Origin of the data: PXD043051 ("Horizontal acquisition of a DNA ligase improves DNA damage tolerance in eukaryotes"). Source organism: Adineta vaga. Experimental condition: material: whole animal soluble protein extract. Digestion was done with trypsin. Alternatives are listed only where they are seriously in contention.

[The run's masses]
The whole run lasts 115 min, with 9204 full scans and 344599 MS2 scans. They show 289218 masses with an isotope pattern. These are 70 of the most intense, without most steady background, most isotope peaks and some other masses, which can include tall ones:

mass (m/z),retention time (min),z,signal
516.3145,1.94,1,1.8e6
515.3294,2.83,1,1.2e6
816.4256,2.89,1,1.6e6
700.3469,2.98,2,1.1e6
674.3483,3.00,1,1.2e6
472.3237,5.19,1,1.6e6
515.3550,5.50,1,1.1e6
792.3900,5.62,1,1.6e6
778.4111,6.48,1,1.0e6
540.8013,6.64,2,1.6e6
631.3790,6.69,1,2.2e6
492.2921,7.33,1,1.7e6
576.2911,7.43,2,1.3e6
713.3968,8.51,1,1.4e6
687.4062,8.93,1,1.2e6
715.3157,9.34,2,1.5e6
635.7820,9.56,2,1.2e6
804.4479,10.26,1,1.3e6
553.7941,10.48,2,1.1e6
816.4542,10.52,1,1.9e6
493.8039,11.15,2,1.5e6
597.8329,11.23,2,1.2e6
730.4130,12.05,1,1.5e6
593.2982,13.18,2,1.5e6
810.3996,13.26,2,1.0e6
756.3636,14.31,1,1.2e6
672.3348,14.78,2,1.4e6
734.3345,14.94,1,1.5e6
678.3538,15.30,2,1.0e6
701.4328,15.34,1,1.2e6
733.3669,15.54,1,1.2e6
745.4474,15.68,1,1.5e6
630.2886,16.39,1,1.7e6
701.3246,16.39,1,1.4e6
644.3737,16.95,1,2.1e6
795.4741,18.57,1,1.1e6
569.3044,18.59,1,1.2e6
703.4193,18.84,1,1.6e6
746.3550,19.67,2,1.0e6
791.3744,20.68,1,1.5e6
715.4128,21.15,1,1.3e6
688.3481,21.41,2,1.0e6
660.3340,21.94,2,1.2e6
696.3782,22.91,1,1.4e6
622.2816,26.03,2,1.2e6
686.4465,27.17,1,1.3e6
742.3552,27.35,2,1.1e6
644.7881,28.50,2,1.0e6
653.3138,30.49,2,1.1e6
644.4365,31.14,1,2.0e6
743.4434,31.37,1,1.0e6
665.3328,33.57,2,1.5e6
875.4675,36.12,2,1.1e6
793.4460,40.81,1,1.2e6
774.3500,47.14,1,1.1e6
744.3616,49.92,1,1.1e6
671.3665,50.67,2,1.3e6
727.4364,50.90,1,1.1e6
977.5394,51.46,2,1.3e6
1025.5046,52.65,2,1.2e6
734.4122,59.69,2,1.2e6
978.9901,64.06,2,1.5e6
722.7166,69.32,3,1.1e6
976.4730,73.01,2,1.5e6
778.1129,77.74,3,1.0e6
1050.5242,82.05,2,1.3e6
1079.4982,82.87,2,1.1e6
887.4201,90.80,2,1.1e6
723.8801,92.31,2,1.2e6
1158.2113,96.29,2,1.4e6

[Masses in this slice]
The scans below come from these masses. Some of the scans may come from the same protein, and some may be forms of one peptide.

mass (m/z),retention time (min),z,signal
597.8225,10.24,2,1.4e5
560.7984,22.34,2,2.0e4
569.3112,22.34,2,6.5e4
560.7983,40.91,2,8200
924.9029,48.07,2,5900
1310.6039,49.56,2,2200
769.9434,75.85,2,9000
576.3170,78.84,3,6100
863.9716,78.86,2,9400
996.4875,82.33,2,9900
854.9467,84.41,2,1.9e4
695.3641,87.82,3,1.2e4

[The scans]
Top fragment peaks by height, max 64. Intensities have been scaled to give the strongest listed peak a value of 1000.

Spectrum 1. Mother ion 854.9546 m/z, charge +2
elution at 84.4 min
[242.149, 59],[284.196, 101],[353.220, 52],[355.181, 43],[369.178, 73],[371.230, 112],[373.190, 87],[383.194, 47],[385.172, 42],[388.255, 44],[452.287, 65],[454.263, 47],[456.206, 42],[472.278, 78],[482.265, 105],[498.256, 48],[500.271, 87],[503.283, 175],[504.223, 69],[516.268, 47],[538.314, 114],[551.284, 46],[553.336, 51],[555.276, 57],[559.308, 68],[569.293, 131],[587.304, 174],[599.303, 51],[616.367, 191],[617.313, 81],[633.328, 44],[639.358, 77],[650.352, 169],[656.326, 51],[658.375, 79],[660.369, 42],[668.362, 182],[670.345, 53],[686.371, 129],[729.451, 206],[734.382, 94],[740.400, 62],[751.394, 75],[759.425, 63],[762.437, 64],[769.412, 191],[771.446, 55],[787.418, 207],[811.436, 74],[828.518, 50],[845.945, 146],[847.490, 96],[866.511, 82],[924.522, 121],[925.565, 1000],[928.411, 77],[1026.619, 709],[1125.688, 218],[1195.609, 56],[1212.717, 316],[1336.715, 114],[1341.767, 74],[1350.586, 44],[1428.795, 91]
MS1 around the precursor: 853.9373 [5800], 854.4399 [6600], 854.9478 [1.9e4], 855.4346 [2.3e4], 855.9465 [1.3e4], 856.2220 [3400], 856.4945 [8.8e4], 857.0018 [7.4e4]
Proposed sequence: QIMPDTVLATTPFFK
Reliability: low, 45%
Next best: QIMPDTVIATTPFFK [low, 45%]
Marked peaks (first sequence): 242.149 -> b2 | 355.181 -> b3-H2O | 373.190 -> b3 | 639.358 -> y5 | 734.382 -> y13(2+) | 740.400 -> y6 | 811.436 -> y7 | 845.945 -> prec-H2O(2+) | 924.522 -> y8 | 1336.715 -> y12

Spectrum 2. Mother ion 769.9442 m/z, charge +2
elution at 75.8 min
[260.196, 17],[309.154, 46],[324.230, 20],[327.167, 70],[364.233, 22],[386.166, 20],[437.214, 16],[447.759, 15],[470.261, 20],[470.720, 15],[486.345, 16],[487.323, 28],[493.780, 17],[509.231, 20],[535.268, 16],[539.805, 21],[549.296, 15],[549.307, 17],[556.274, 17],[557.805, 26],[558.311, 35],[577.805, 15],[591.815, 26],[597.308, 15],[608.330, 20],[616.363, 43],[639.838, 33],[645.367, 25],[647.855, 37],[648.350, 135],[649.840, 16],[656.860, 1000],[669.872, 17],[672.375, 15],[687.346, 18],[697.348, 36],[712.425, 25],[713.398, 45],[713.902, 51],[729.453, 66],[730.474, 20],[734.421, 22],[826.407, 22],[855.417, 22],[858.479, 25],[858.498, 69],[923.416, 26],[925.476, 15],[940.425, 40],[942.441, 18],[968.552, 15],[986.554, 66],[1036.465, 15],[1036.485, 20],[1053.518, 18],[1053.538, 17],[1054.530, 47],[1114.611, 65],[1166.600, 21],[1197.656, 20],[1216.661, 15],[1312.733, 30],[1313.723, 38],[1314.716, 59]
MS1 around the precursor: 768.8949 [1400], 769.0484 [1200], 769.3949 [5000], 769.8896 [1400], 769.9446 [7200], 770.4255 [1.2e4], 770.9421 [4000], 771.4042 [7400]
Proposed sequence: LLPTQQELENLIK
Reliability: very high, 99%
Marked peaks: 260.196 -> y2 | 309.154 -> int. PTQ-H2O | 324.230 -> b3 | 327.167 -> int. PTQ | 386.166 -> int. QQE | 470.261 -> int. LENL | 487.323 -> y4 | 493.780 -> y8(2+) | 549.296 -> y9-NH3(2+) | 557.805 -> y9(2+) | 558.311 -> y9(2+) 13C | 608.330 -> y10(2+) | 616.363 -> y5 | 647.855 -> y11-H2O(2+) | 648.350 -> y11-NH3(2+) | 656.860 -> y11(2+) | 697.348 -> int. PTQQEL | 712.425 -> y6-NH3 | 713.398 -> y12(2+) | 713.902 -> y12(2+) 13C | 729.453 -> y6 | 858.498 -> y7 | 968.552 -> y8-H2O | 986.554 -> y8 | 1114.611 -> y9 | 1166.600 -> b10 | 1197.656 -> y10-H2O | 1312.733 -> y11

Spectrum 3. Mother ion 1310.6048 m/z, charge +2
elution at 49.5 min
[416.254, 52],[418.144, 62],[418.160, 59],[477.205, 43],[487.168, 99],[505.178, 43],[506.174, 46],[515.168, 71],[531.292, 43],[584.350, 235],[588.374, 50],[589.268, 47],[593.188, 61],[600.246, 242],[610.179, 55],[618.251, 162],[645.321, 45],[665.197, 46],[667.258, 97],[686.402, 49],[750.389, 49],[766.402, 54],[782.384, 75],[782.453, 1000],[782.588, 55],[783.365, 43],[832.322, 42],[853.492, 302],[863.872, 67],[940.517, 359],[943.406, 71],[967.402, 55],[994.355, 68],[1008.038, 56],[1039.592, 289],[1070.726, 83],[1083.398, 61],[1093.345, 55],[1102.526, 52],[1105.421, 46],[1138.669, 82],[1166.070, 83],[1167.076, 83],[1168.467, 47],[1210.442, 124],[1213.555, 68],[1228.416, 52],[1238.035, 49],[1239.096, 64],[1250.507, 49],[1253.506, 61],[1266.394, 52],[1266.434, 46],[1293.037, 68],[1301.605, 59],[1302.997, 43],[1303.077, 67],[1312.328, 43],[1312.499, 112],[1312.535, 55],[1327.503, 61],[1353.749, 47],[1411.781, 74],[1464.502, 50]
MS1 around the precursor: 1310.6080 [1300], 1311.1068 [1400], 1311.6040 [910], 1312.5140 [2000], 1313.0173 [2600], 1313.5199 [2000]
Proposed sequence: C[Carbamidomethyl]EQSIC[Carbamidomethyl]TDSEGSQVVSAPTPAQLR
Reliability: very high, 99%
Marked peaks: 416.254 -> y3 | 418.144 -> b3 | 487.168 -> b4-H2O | 505.178 -> b4 | 584.350 -> y5 | 600.246 -> b5-H2O | 618.251 -> b5 | 782.453 -> y7 | 853.492 -> y8 | 940.517 -> y9 | 994.355 -> b8 | 1039.592 -> y10 | 1138.669 -> y11 | 1166.070 -> y22(2+) | 1210.442 -> b10 | 1301.605 -> prec-H2O(2+) | 1353.749 -> y13

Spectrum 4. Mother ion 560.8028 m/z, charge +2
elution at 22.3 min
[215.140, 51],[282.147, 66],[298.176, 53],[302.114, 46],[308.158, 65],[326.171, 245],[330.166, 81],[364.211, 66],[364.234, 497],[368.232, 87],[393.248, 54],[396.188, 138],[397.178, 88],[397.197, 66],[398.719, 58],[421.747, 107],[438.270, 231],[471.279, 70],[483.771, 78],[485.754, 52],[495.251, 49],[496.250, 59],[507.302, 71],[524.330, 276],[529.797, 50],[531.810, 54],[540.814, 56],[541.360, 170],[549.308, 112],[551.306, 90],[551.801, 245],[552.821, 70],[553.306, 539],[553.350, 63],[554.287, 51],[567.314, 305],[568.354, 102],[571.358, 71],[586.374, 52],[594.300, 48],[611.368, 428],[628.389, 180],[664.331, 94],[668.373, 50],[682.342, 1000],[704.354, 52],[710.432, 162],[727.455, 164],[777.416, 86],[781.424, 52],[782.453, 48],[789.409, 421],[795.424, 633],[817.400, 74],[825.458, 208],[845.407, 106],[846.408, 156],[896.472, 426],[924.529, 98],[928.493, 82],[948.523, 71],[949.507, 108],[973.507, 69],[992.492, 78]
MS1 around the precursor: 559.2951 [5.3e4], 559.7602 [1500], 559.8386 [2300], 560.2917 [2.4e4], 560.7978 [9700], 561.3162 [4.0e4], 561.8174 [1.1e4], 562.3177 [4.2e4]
Proposed sequence: [Gln->pyro-Glu]-QLTLDEYKK
Reliability: very high, 98%
Marked peaks: 298.176 -> a3 | 308.158 -> b3-H2O | 326.171 -> b3 | 330.166 -> int. TLD | 438.270 -> y3 | 549.308 -> y4-H2O | 554.287 -> b5 | 567.314 -> y4 | 664.331 -> y5-H2O | 682.342 -> y5 | 777.416 -> y6-H2O | 795.424 -> y6 | 896.472 -> y7

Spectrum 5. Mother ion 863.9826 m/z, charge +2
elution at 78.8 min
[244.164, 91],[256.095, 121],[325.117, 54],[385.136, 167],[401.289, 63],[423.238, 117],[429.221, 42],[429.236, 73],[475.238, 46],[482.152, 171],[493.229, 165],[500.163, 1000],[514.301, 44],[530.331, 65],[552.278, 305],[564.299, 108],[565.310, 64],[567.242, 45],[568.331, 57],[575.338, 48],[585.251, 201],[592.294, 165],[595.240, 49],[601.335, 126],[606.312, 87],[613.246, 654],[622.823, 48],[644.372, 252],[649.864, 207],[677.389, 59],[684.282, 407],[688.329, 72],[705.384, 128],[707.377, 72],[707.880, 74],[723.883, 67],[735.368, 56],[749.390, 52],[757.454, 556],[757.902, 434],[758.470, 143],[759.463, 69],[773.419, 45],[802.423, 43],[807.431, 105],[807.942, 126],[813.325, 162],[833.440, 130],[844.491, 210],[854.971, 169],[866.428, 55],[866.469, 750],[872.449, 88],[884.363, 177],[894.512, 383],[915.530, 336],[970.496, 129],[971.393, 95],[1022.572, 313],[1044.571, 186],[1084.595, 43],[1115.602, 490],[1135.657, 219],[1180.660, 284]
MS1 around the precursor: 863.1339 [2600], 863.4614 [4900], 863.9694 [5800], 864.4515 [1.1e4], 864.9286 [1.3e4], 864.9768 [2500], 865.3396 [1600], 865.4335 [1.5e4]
Proposed sequence: IVTDYLQHLNELIR
Reliability: very high, 99%
Marked peaks: 401.289 -> y3 | 429.236 -> b4 | 493.229 -> int. TDYL | 530.331 -> y4 | 564.299 -> a5 | 568.331 -> y9(2+) | 592.294 -> b5 | 644.372 -> y5 | 649.864 -> y10(2+) | 677.389 -> a6 | 705.384 -> b6 | 707.377 -> y11(2+) | 707.880 -> y11(2+) 13C | 749.390 -> y12-NH3(2+) | 757.454 -> y6 | 757.902 -> y12(2+) | 807.431 -> y13(2+) | 833.440 -> b7 | 854.971 -> prec-H2O(2+) | 894.512 -> y7 | 970.496 -> b8 | 1022.572 -> y8 | 1135.657 -> y9

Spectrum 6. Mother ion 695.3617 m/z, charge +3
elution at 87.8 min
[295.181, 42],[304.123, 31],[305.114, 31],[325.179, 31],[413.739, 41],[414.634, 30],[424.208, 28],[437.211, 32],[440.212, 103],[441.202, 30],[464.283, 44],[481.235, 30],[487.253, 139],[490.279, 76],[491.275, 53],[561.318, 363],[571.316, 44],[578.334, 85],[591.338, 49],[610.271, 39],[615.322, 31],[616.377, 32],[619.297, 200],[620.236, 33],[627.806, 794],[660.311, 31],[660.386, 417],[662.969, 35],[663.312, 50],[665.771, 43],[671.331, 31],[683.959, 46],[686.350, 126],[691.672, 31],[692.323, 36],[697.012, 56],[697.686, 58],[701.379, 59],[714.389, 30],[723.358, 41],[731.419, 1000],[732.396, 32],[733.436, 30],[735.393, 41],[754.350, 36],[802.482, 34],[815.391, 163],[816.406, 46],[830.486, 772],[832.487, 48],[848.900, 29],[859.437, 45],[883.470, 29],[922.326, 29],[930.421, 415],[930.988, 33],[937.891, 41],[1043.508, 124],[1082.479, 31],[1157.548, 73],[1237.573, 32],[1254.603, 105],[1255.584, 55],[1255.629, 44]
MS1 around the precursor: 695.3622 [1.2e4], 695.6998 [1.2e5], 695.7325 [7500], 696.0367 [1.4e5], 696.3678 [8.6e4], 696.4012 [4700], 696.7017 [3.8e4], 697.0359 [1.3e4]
Proposed sequence: no reliable match

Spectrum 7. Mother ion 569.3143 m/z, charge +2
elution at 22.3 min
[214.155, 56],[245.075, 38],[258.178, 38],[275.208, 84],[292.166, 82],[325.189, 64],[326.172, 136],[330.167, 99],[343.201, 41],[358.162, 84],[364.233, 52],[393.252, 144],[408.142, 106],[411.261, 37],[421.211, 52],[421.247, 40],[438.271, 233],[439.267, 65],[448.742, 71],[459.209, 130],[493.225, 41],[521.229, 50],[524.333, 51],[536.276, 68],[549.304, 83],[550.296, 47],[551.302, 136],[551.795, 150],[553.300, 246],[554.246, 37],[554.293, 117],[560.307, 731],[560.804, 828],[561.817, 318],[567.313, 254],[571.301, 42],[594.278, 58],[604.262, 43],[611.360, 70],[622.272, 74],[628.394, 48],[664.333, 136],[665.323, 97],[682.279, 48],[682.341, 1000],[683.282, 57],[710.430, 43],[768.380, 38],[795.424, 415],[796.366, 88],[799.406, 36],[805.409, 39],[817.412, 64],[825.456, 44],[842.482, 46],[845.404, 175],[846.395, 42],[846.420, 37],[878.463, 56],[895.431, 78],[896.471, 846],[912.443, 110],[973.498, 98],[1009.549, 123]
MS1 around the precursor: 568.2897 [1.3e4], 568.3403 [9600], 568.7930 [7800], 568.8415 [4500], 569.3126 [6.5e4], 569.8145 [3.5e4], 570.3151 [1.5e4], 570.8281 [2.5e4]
Relative to scan 4, this peptide measures about 17.02 Da heavier. Recurring here: that scan's y3, y4, y5, y6 and y7. Moved by the same mass: scan 4's b3 to 343.201.
Proposed sequence: QLTLDEYKK
Reliability: very high, 99%
Marked peaks: 214.155 -> a2 | 245.075 -> int. DE | 258.178 -> y2-NH3 | 275.208 -> y2 | 292.166 -> int. YK | 325.189 -> b3-H2O | 326.172 -> b3-NH3 | 330.167 -> int. TLD | 343.201 -> b3 | 358.162 -> int. LDE | 408.142 -> int. DEY | 421.211 -> int. EYK | 421.247 -> y3-NH3 | 438.271 -> y3 | 448.742 -> y7(2+) | 459.209 -> int. TLDE | 549.304 -> y4-H2O | 553.300 -> b5-H2O | 560.307 -> prec-H2O(2+) | 560.804 -> prec-H2O(2+) 13C | 567.313 -> y4 | 664.333 -> y5-H2O | 682.341 -> y5 | 795.424 -> y6 | 845.404 -> b7-H2O | 846.395 -> b7-NH3 | 878.463 -> y7-H2O | 896.471 -> y7 | 973.498 -> b8-H2O | 1009.549 -> y8

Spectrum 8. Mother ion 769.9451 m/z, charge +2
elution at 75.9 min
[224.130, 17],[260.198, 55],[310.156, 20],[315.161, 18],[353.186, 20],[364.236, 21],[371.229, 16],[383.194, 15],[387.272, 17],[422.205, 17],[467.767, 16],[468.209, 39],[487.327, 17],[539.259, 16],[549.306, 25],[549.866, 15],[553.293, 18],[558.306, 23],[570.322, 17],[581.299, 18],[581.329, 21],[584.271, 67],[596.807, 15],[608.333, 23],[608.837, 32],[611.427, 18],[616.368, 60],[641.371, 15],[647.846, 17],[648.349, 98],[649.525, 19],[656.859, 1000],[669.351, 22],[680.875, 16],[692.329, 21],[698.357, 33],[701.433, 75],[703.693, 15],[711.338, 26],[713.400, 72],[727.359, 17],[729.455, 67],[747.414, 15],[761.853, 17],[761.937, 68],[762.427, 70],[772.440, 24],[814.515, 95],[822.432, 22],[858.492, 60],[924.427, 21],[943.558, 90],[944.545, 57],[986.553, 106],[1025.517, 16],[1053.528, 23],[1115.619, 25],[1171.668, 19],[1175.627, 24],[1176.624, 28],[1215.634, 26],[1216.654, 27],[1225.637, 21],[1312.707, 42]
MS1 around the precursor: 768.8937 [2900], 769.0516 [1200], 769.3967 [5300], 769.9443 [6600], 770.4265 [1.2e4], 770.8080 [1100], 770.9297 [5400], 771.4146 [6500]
Same precursor as scan 2 and at about the same time. Recurring here: that scan's y5, y6, y7, y8, y10(2+), y11, y11(2+) and y12(2+).
Proposed sequence: LLPTQQELENLIK
Reliability: very high, 99%
Marked peaks: 260.198 -> y2 | 487.327 -> y4 | 584.271 -> int. PTQQE | 608.333 -> y10(2+) | 608.837 -> y10(2+) 13C | 616.368 -> y5 | 647.846 -> y11-H2O(2+) | 648.349 -> y11-NH3(2+) | 656.859 -> y11(2+) | 713.400 -> y12(2+) | 729.455 -> y6 | 858.492 -> y7 | 986.553 -> y8 | 1312.707 -> y11

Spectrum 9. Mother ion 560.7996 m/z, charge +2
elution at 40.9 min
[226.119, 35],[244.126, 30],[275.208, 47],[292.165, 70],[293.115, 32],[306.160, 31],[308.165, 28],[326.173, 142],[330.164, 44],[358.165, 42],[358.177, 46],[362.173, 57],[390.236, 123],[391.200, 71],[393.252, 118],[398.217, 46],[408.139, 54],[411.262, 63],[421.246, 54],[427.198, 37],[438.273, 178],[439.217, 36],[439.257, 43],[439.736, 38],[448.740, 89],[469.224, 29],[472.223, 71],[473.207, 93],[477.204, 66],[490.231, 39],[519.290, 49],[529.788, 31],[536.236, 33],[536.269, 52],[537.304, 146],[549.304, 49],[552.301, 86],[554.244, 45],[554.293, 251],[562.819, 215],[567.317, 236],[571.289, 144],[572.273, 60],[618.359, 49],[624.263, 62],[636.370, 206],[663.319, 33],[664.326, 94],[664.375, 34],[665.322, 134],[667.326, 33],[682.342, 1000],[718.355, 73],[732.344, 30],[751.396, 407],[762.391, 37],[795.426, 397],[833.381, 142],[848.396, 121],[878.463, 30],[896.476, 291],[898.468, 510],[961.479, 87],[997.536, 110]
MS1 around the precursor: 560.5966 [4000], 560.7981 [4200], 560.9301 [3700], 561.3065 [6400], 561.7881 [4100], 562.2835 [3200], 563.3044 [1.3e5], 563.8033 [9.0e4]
Same precursor as scan 4, but 19 min later. Recurring here: scan 4's b3, y3, y4, y5, y6 and y7.
Proposed sequence: [Gln->pyro-Glu]-QLTLDEYKK
Reliability: very high, 99%
Marked peaks: 275.208 -> y2 | 292.165 -> int. YK | 293.115 -> int. EY | 308.165 -> b3-H2O | 326.173 -> b3 | 330.164 -> int. TLD | 358.165 -> int. LDE | 398.217 -> y6(2+) | 408.139 -> int. DEY | 411.262 -> a4 | 421.246 -> b4-H2O | 438.273 -> y3 | 439.257 -> b4 | 439.736 -> y7-H2O(2+) | 448.740 -> y7(2+) | 536.236 -> int. DEYK | 536.269 -> b5-H2O | 549.304 -> y4-H2O | 567.317 -> y4 | 664.326 -> y5-H2O | 665.322 -> b6-H2O | 682.342 -> y5 | 795.426 -> y6 | 878.463 -> y7-H2O | 896.476 -> y7

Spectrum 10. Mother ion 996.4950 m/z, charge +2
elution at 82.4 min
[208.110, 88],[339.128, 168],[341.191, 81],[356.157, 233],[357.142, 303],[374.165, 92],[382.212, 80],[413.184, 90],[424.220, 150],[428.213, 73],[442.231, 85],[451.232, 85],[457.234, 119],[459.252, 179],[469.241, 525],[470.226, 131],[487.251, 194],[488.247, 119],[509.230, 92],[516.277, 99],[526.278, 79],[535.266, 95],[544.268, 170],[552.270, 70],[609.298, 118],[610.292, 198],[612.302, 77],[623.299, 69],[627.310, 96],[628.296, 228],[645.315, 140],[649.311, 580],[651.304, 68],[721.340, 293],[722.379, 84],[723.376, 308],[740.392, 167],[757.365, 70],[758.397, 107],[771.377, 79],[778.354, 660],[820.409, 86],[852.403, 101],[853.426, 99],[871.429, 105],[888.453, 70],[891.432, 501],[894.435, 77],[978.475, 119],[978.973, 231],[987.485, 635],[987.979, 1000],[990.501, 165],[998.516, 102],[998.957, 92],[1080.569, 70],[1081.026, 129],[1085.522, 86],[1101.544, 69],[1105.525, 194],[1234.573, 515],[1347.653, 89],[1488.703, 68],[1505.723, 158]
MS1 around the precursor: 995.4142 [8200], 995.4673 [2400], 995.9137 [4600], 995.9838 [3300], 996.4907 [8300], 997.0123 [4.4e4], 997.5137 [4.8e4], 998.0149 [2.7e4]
Proposed sequence: QASSIGTIEDVLENMQTR
Reliability: very high, 99%
Marked peaks: 356.157 -> b4-H2O | 357.142 -> b4-NH3 | 374.165 -> b4 | 459.252 -> a5 | 469.241 -> b5-H2O | 470.226 -> b5-NH3 | 487.251 -> b5 | 516.277 -> a6 | 535.266 -> y4 | 544.268 -> b6 | 627.310 -> b7-H2O | 628.296 -> b7-NH3 | 645.315 -> b7 | 649.311 -> y5 | 740.392 -> b8-H2O | 758.397 -> b8 | 778.354 -> y6 | 853.426 -> y15(2+) | 891.432 -> y7 | 987.485 -> prec-H2O(2+) | 987.979 -> prec-NH3(2+) | 990.501 -> y8 | 1101.544 -> b11 | 1105.525 -> y9 | 1234.573 -> y10 | 1347.653 -> y11 | 1488.703 -> y13-NH3 | 1505.723 -> y13

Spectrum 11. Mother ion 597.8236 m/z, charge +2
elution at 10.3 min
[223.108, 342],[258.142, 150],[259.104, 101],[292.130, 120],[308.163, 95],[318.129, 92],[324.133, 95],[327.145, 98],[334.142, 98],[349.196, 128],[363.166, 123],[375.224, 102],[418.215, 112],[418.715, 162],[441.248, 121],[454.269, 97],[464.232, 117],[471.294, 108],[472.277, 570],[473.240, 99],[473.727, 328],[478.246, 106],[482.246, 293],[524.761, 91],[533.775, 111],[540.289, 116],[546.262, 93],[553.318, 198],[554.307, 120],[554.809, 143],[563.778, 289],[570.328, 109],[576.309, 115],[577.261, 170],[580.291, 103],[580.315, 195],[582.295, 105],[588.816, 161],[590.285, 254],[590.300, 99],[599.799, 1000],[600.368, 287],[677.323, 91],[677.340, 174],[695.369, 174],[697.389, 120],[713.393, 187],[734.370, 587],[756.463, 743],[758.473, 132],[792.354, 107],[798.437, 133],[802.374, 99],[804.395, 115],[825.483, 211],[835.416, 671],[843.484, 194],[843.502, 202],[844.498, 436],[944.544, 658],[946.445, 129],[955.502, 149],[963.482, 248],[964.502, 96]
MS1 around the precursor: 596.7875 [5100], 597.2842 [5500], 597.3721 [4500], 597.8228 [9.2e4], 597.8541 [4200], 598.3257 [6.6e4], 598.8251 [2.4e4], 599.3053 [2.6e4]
Proposed sequence: SYTSGVKPVEK
Reliability: very high, 99%
Marked peaks: 223.108 -> a2 | 258.142 -> y2-H2O | 334.142 -> b3-H2O | 375.224 -> y3 | 454.269 -> y4-H2O | 472.277 -> y4 | 554.307 -> y10(2+) | 554.809 -> y10(2+) 13C | 577.261 -> b6-H2O | 588.816 -> prec-H2O(2+) | 600.368 -> y5 | 756.463 -> y7 | 825.483 -> y8-H2O | 843.502 -> y8 | 944.544 -> y9

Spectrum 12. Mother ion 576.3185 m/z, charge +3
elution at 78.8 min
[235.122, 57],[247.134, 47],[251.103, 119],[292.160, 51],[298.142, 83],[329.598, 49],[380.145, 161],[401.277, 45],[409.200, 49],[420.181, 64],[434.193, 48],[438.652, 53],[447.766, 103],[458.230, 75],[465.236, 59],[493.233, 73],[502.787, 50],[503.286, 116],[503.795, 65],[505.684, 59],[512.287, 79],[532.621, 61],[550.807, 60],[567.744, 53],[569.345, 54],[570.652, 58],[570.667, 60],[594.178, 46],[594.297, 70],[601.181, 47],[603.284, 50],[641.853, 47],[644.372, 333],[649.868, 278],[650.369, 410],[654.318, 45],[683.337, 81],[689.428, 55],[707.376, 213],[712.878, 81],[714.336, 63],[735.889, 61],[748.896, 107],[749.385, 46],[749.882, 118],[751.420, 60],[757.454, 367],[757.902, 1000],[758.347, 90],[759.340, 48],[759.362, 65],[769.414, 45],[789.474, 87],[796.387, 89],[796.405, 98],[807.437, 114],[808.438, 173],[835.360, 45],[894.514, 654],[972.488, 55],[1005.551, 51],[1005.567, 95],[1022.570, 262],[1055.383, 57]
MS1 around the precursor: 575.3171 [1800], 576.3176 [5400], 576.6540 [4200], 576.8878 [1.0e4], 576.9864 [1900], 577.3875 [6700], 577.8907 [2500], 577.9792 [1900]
The same neutral mass as scan 5, in a different charge state and at about the same time. Shared peaks include that scan's y5, y6, y7, y8, y10(2+), y11(2+), y12(2+) and y13(2+).
Proposed sequence: IVTDYLQHLNELIR
Reliability: very high, 99%
Marked peaks: 380.145 -> int. TDY | 447.766 -> y7(2+) | 493.233 -> int. TDYL | 502.787 -> y8-H2O(2+) | 503.286 -> y8-NH3(2+) | 570.652 -> prec-NH3(3+) | 644.372 -> y5 | 649.868 -> y10(2+) | 650.369 -> y10(2+) 13C | 707.376 -> y11(2+) | 748.896 -> y12-H2O(2+) | 749.385 -> y12-NH3(2+) | 757.454 -> y6 | 757.902 -> y12(2+) | 807.437 -> y13(2+) | 894.514 -> y7 | 1005.551 -> y8-NH3 | 1022.570 -> y8

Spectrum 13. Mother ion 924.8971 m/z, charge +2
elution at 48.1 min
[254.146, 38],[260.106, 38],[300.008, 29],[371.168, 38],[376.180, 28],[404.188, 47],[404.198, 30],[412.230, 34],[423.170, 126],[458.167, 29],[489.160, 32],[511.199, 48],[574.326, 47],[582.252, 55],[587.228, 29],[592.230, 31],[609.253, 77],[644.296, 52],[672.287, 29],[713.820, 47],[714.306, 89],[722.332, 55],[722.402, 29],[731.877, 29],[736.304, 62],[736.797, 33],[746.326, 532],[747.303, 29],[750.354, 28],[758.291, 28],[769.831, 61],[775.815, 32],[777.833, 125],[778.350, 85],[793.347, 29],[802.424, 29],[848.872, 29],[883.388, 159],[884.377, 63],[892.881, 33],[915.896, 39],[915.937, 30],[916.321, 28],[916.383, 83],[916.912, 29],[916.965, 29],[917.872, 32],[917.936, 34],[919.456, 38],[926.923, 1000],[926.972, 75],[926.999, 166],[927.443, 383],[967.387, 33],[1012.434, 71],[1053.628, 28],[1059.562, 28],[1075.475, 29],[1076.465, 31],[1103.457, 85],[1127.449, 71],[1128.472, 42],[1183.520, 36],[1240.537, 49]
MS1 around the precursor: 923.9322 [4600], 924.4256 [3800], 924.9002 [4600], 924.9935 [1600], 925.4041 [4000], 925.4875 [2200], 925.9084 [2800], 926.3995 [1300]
Proposed sequence: YMQWLDEHPNMNDR
Reliability: very high, 99%
Marked peaks: 404.188 -> y3 | 423.170 -> b3 | 592.230 -> b4-NH3 | 609.253 -> b4 | 713.820 -> y11(2+) | 714.306 -> b11-H2O(2+) | 722.332 -> b5 | 746.326 -> y6 | 777.833 -> y12(2+) | 883.388 -> y7 | 915.896 -> prec-H2O(2+) | 916.383 -> prec-NH3(2+) | 1012.434 -> y8 | 1103.457 -> b8 | 1127.449 -> y9 | 1240.537 -> y10

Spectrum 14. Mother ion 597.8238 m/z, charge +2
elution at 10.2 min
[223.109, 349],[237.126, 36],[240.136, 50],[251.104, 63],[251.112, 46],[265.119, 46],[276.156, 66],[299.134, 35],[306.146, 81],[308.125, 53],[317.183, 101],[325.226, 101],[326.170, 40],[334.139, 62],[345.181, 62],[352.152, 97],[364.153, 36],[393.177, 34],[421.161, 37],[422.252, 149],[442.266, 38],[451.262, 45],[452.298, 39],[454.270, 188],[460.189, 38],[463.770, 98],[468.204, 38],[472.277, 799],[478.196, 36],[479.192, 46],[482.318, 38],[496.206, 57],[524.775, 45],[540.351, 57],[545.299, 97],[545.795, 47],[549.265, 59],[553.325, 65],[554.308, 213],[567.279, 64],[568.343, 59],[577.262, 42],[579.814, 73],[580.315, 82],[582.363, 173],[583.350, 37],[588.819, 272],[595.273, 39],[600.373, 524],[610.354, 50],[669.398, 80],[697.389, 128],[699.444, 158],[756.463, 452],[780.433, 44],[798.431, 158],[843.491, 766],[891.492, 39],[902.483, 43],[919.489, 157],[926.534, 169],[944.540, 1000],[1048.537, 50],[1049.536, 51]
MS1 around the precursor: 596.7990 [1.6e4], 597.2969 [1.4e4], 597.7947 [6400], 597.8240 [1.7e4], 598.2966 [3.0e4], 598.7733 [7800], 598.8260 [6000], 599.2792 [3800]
Same precursor as scan 11 and at about the same time. The peaks in common include that scan's y4, y5, y7, y8, y9 and y10(2+).
Proposed sequence: SYTSGVKPVEK
Reliability: very high, 99%
Marked peaks: 223.109 -> a2 | 251.104 -> b2 | 265.119 -> int. YT | 276.156 -> y2 | 325.226 -> int. VKP | 326.170 -> int. PVE | 334.139 -> b3-H2O | 352.152 -> b3 | 422.252 -> y8(2+) | 454.270 -> y4-H2O | 463.770 -> y9-H2O(2+) | 472.277 -> y4 | 478.196 -> b5-H2O | 496.206 -> b5 | 524.775 -> b10(2+) | 545.299 -> y10-H2O(2+) | 545.795 -> y10-NH3(2+) | 554.308 -> y10(2+) | 567.279 -> a6 | 577.262 -> b6-H2O | 582.363 -> y5-H2O | 583.350 -> y5-NH3 | 588.819 -> prec-H2O(2+) | 595.273 -> b6 | 600.373 -> y5 | 699.444 -> y6 | 756.463 -> y7 | 843.491 -> y8 | 891.492 -> a9 | 919.489 -> b9 | 926.534 -> y9-H2O | 944.540 -> y9 | 1048.537 -> b10 | 1049.536 -> b10 13C

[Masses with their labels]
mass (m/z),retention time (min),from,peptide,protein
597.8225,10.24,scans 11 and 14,SYTSGVKPVEK,Hyaluronan/mRNA-binding protein domain-containing protein (A0A814THQ0)
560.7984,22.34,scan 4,[Gln->pyro-Glu]-QLTLDEYKK,Hyaluronan/mRNA-binding protein domain-containing protein (A0A814THQ0)
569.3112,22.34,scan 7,QLTLDEYKK,Hyaluronan/mRNA-binding protein domain-containing protein (A0A814THQ0)
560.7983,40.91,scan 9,[Gln->pyro-Glu]-QLTLDEYKK,Hyaluronan/mRNA-binding protein domain-containing protein (A0A814THQ0)
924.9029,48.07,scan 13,YMQWLDEHPNMNDR,Conserved oligomeric Golgi complex subunit 5 (A0A813RRK1)
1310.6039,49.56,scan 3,C[Carbamidomethyl]EQSIC[Carbamidomethyl]TDSEGSQVVSAPTPAQLR,Conserved oligomeric Golgi complex subunit 5 (A0A813RRK1)
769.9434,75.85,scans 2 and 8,LLPTQQELENLIK,a variant or close relative of Conserved oligomeric Golgi complex subunit 5 (A0A813RRK1)
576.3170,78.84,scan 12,IVTDYLQHLNELIR,Conserved oligomeric Golgi complex subunit 5 (A0A813RRK1)
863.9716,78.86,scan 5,IVTDYLQHLNELIR,Conserved oligomeric Golgi complex subunit 5 (A0A813RRK1)
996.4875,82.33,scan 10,QASSIGTIEDVLENMQTR,Conserved oligomeric Golgi complex subunit 5 (A0A813RRK1)
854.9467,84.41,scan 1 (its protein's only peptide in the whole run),QIMPDTVLATTPFFK (I or L uncertain),Transmembrane protein 115 (A0A816CUH6) (rests on one peptide)
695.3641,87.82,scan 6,not assigned,-

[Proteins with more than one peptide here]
- Scans 2, 3, 5, 8, 10, 12 and 13: 5 peptides of Conserved oligomeric Golgi complex subunit 5 (EDS130_LOCUS1454, A0A813RRK1, Adineta ricciae) or of its close relatives.
- Scans 4, 7, 9, 11 and 14: 2 peptides of Hyaluronan/mRNA-binding protein domain-containing protein (EDS130_LOCUS23137, A0A814THQ0, Adineta ricciae). These scans cover residues 345-355 and 405-413 of its 607 residues.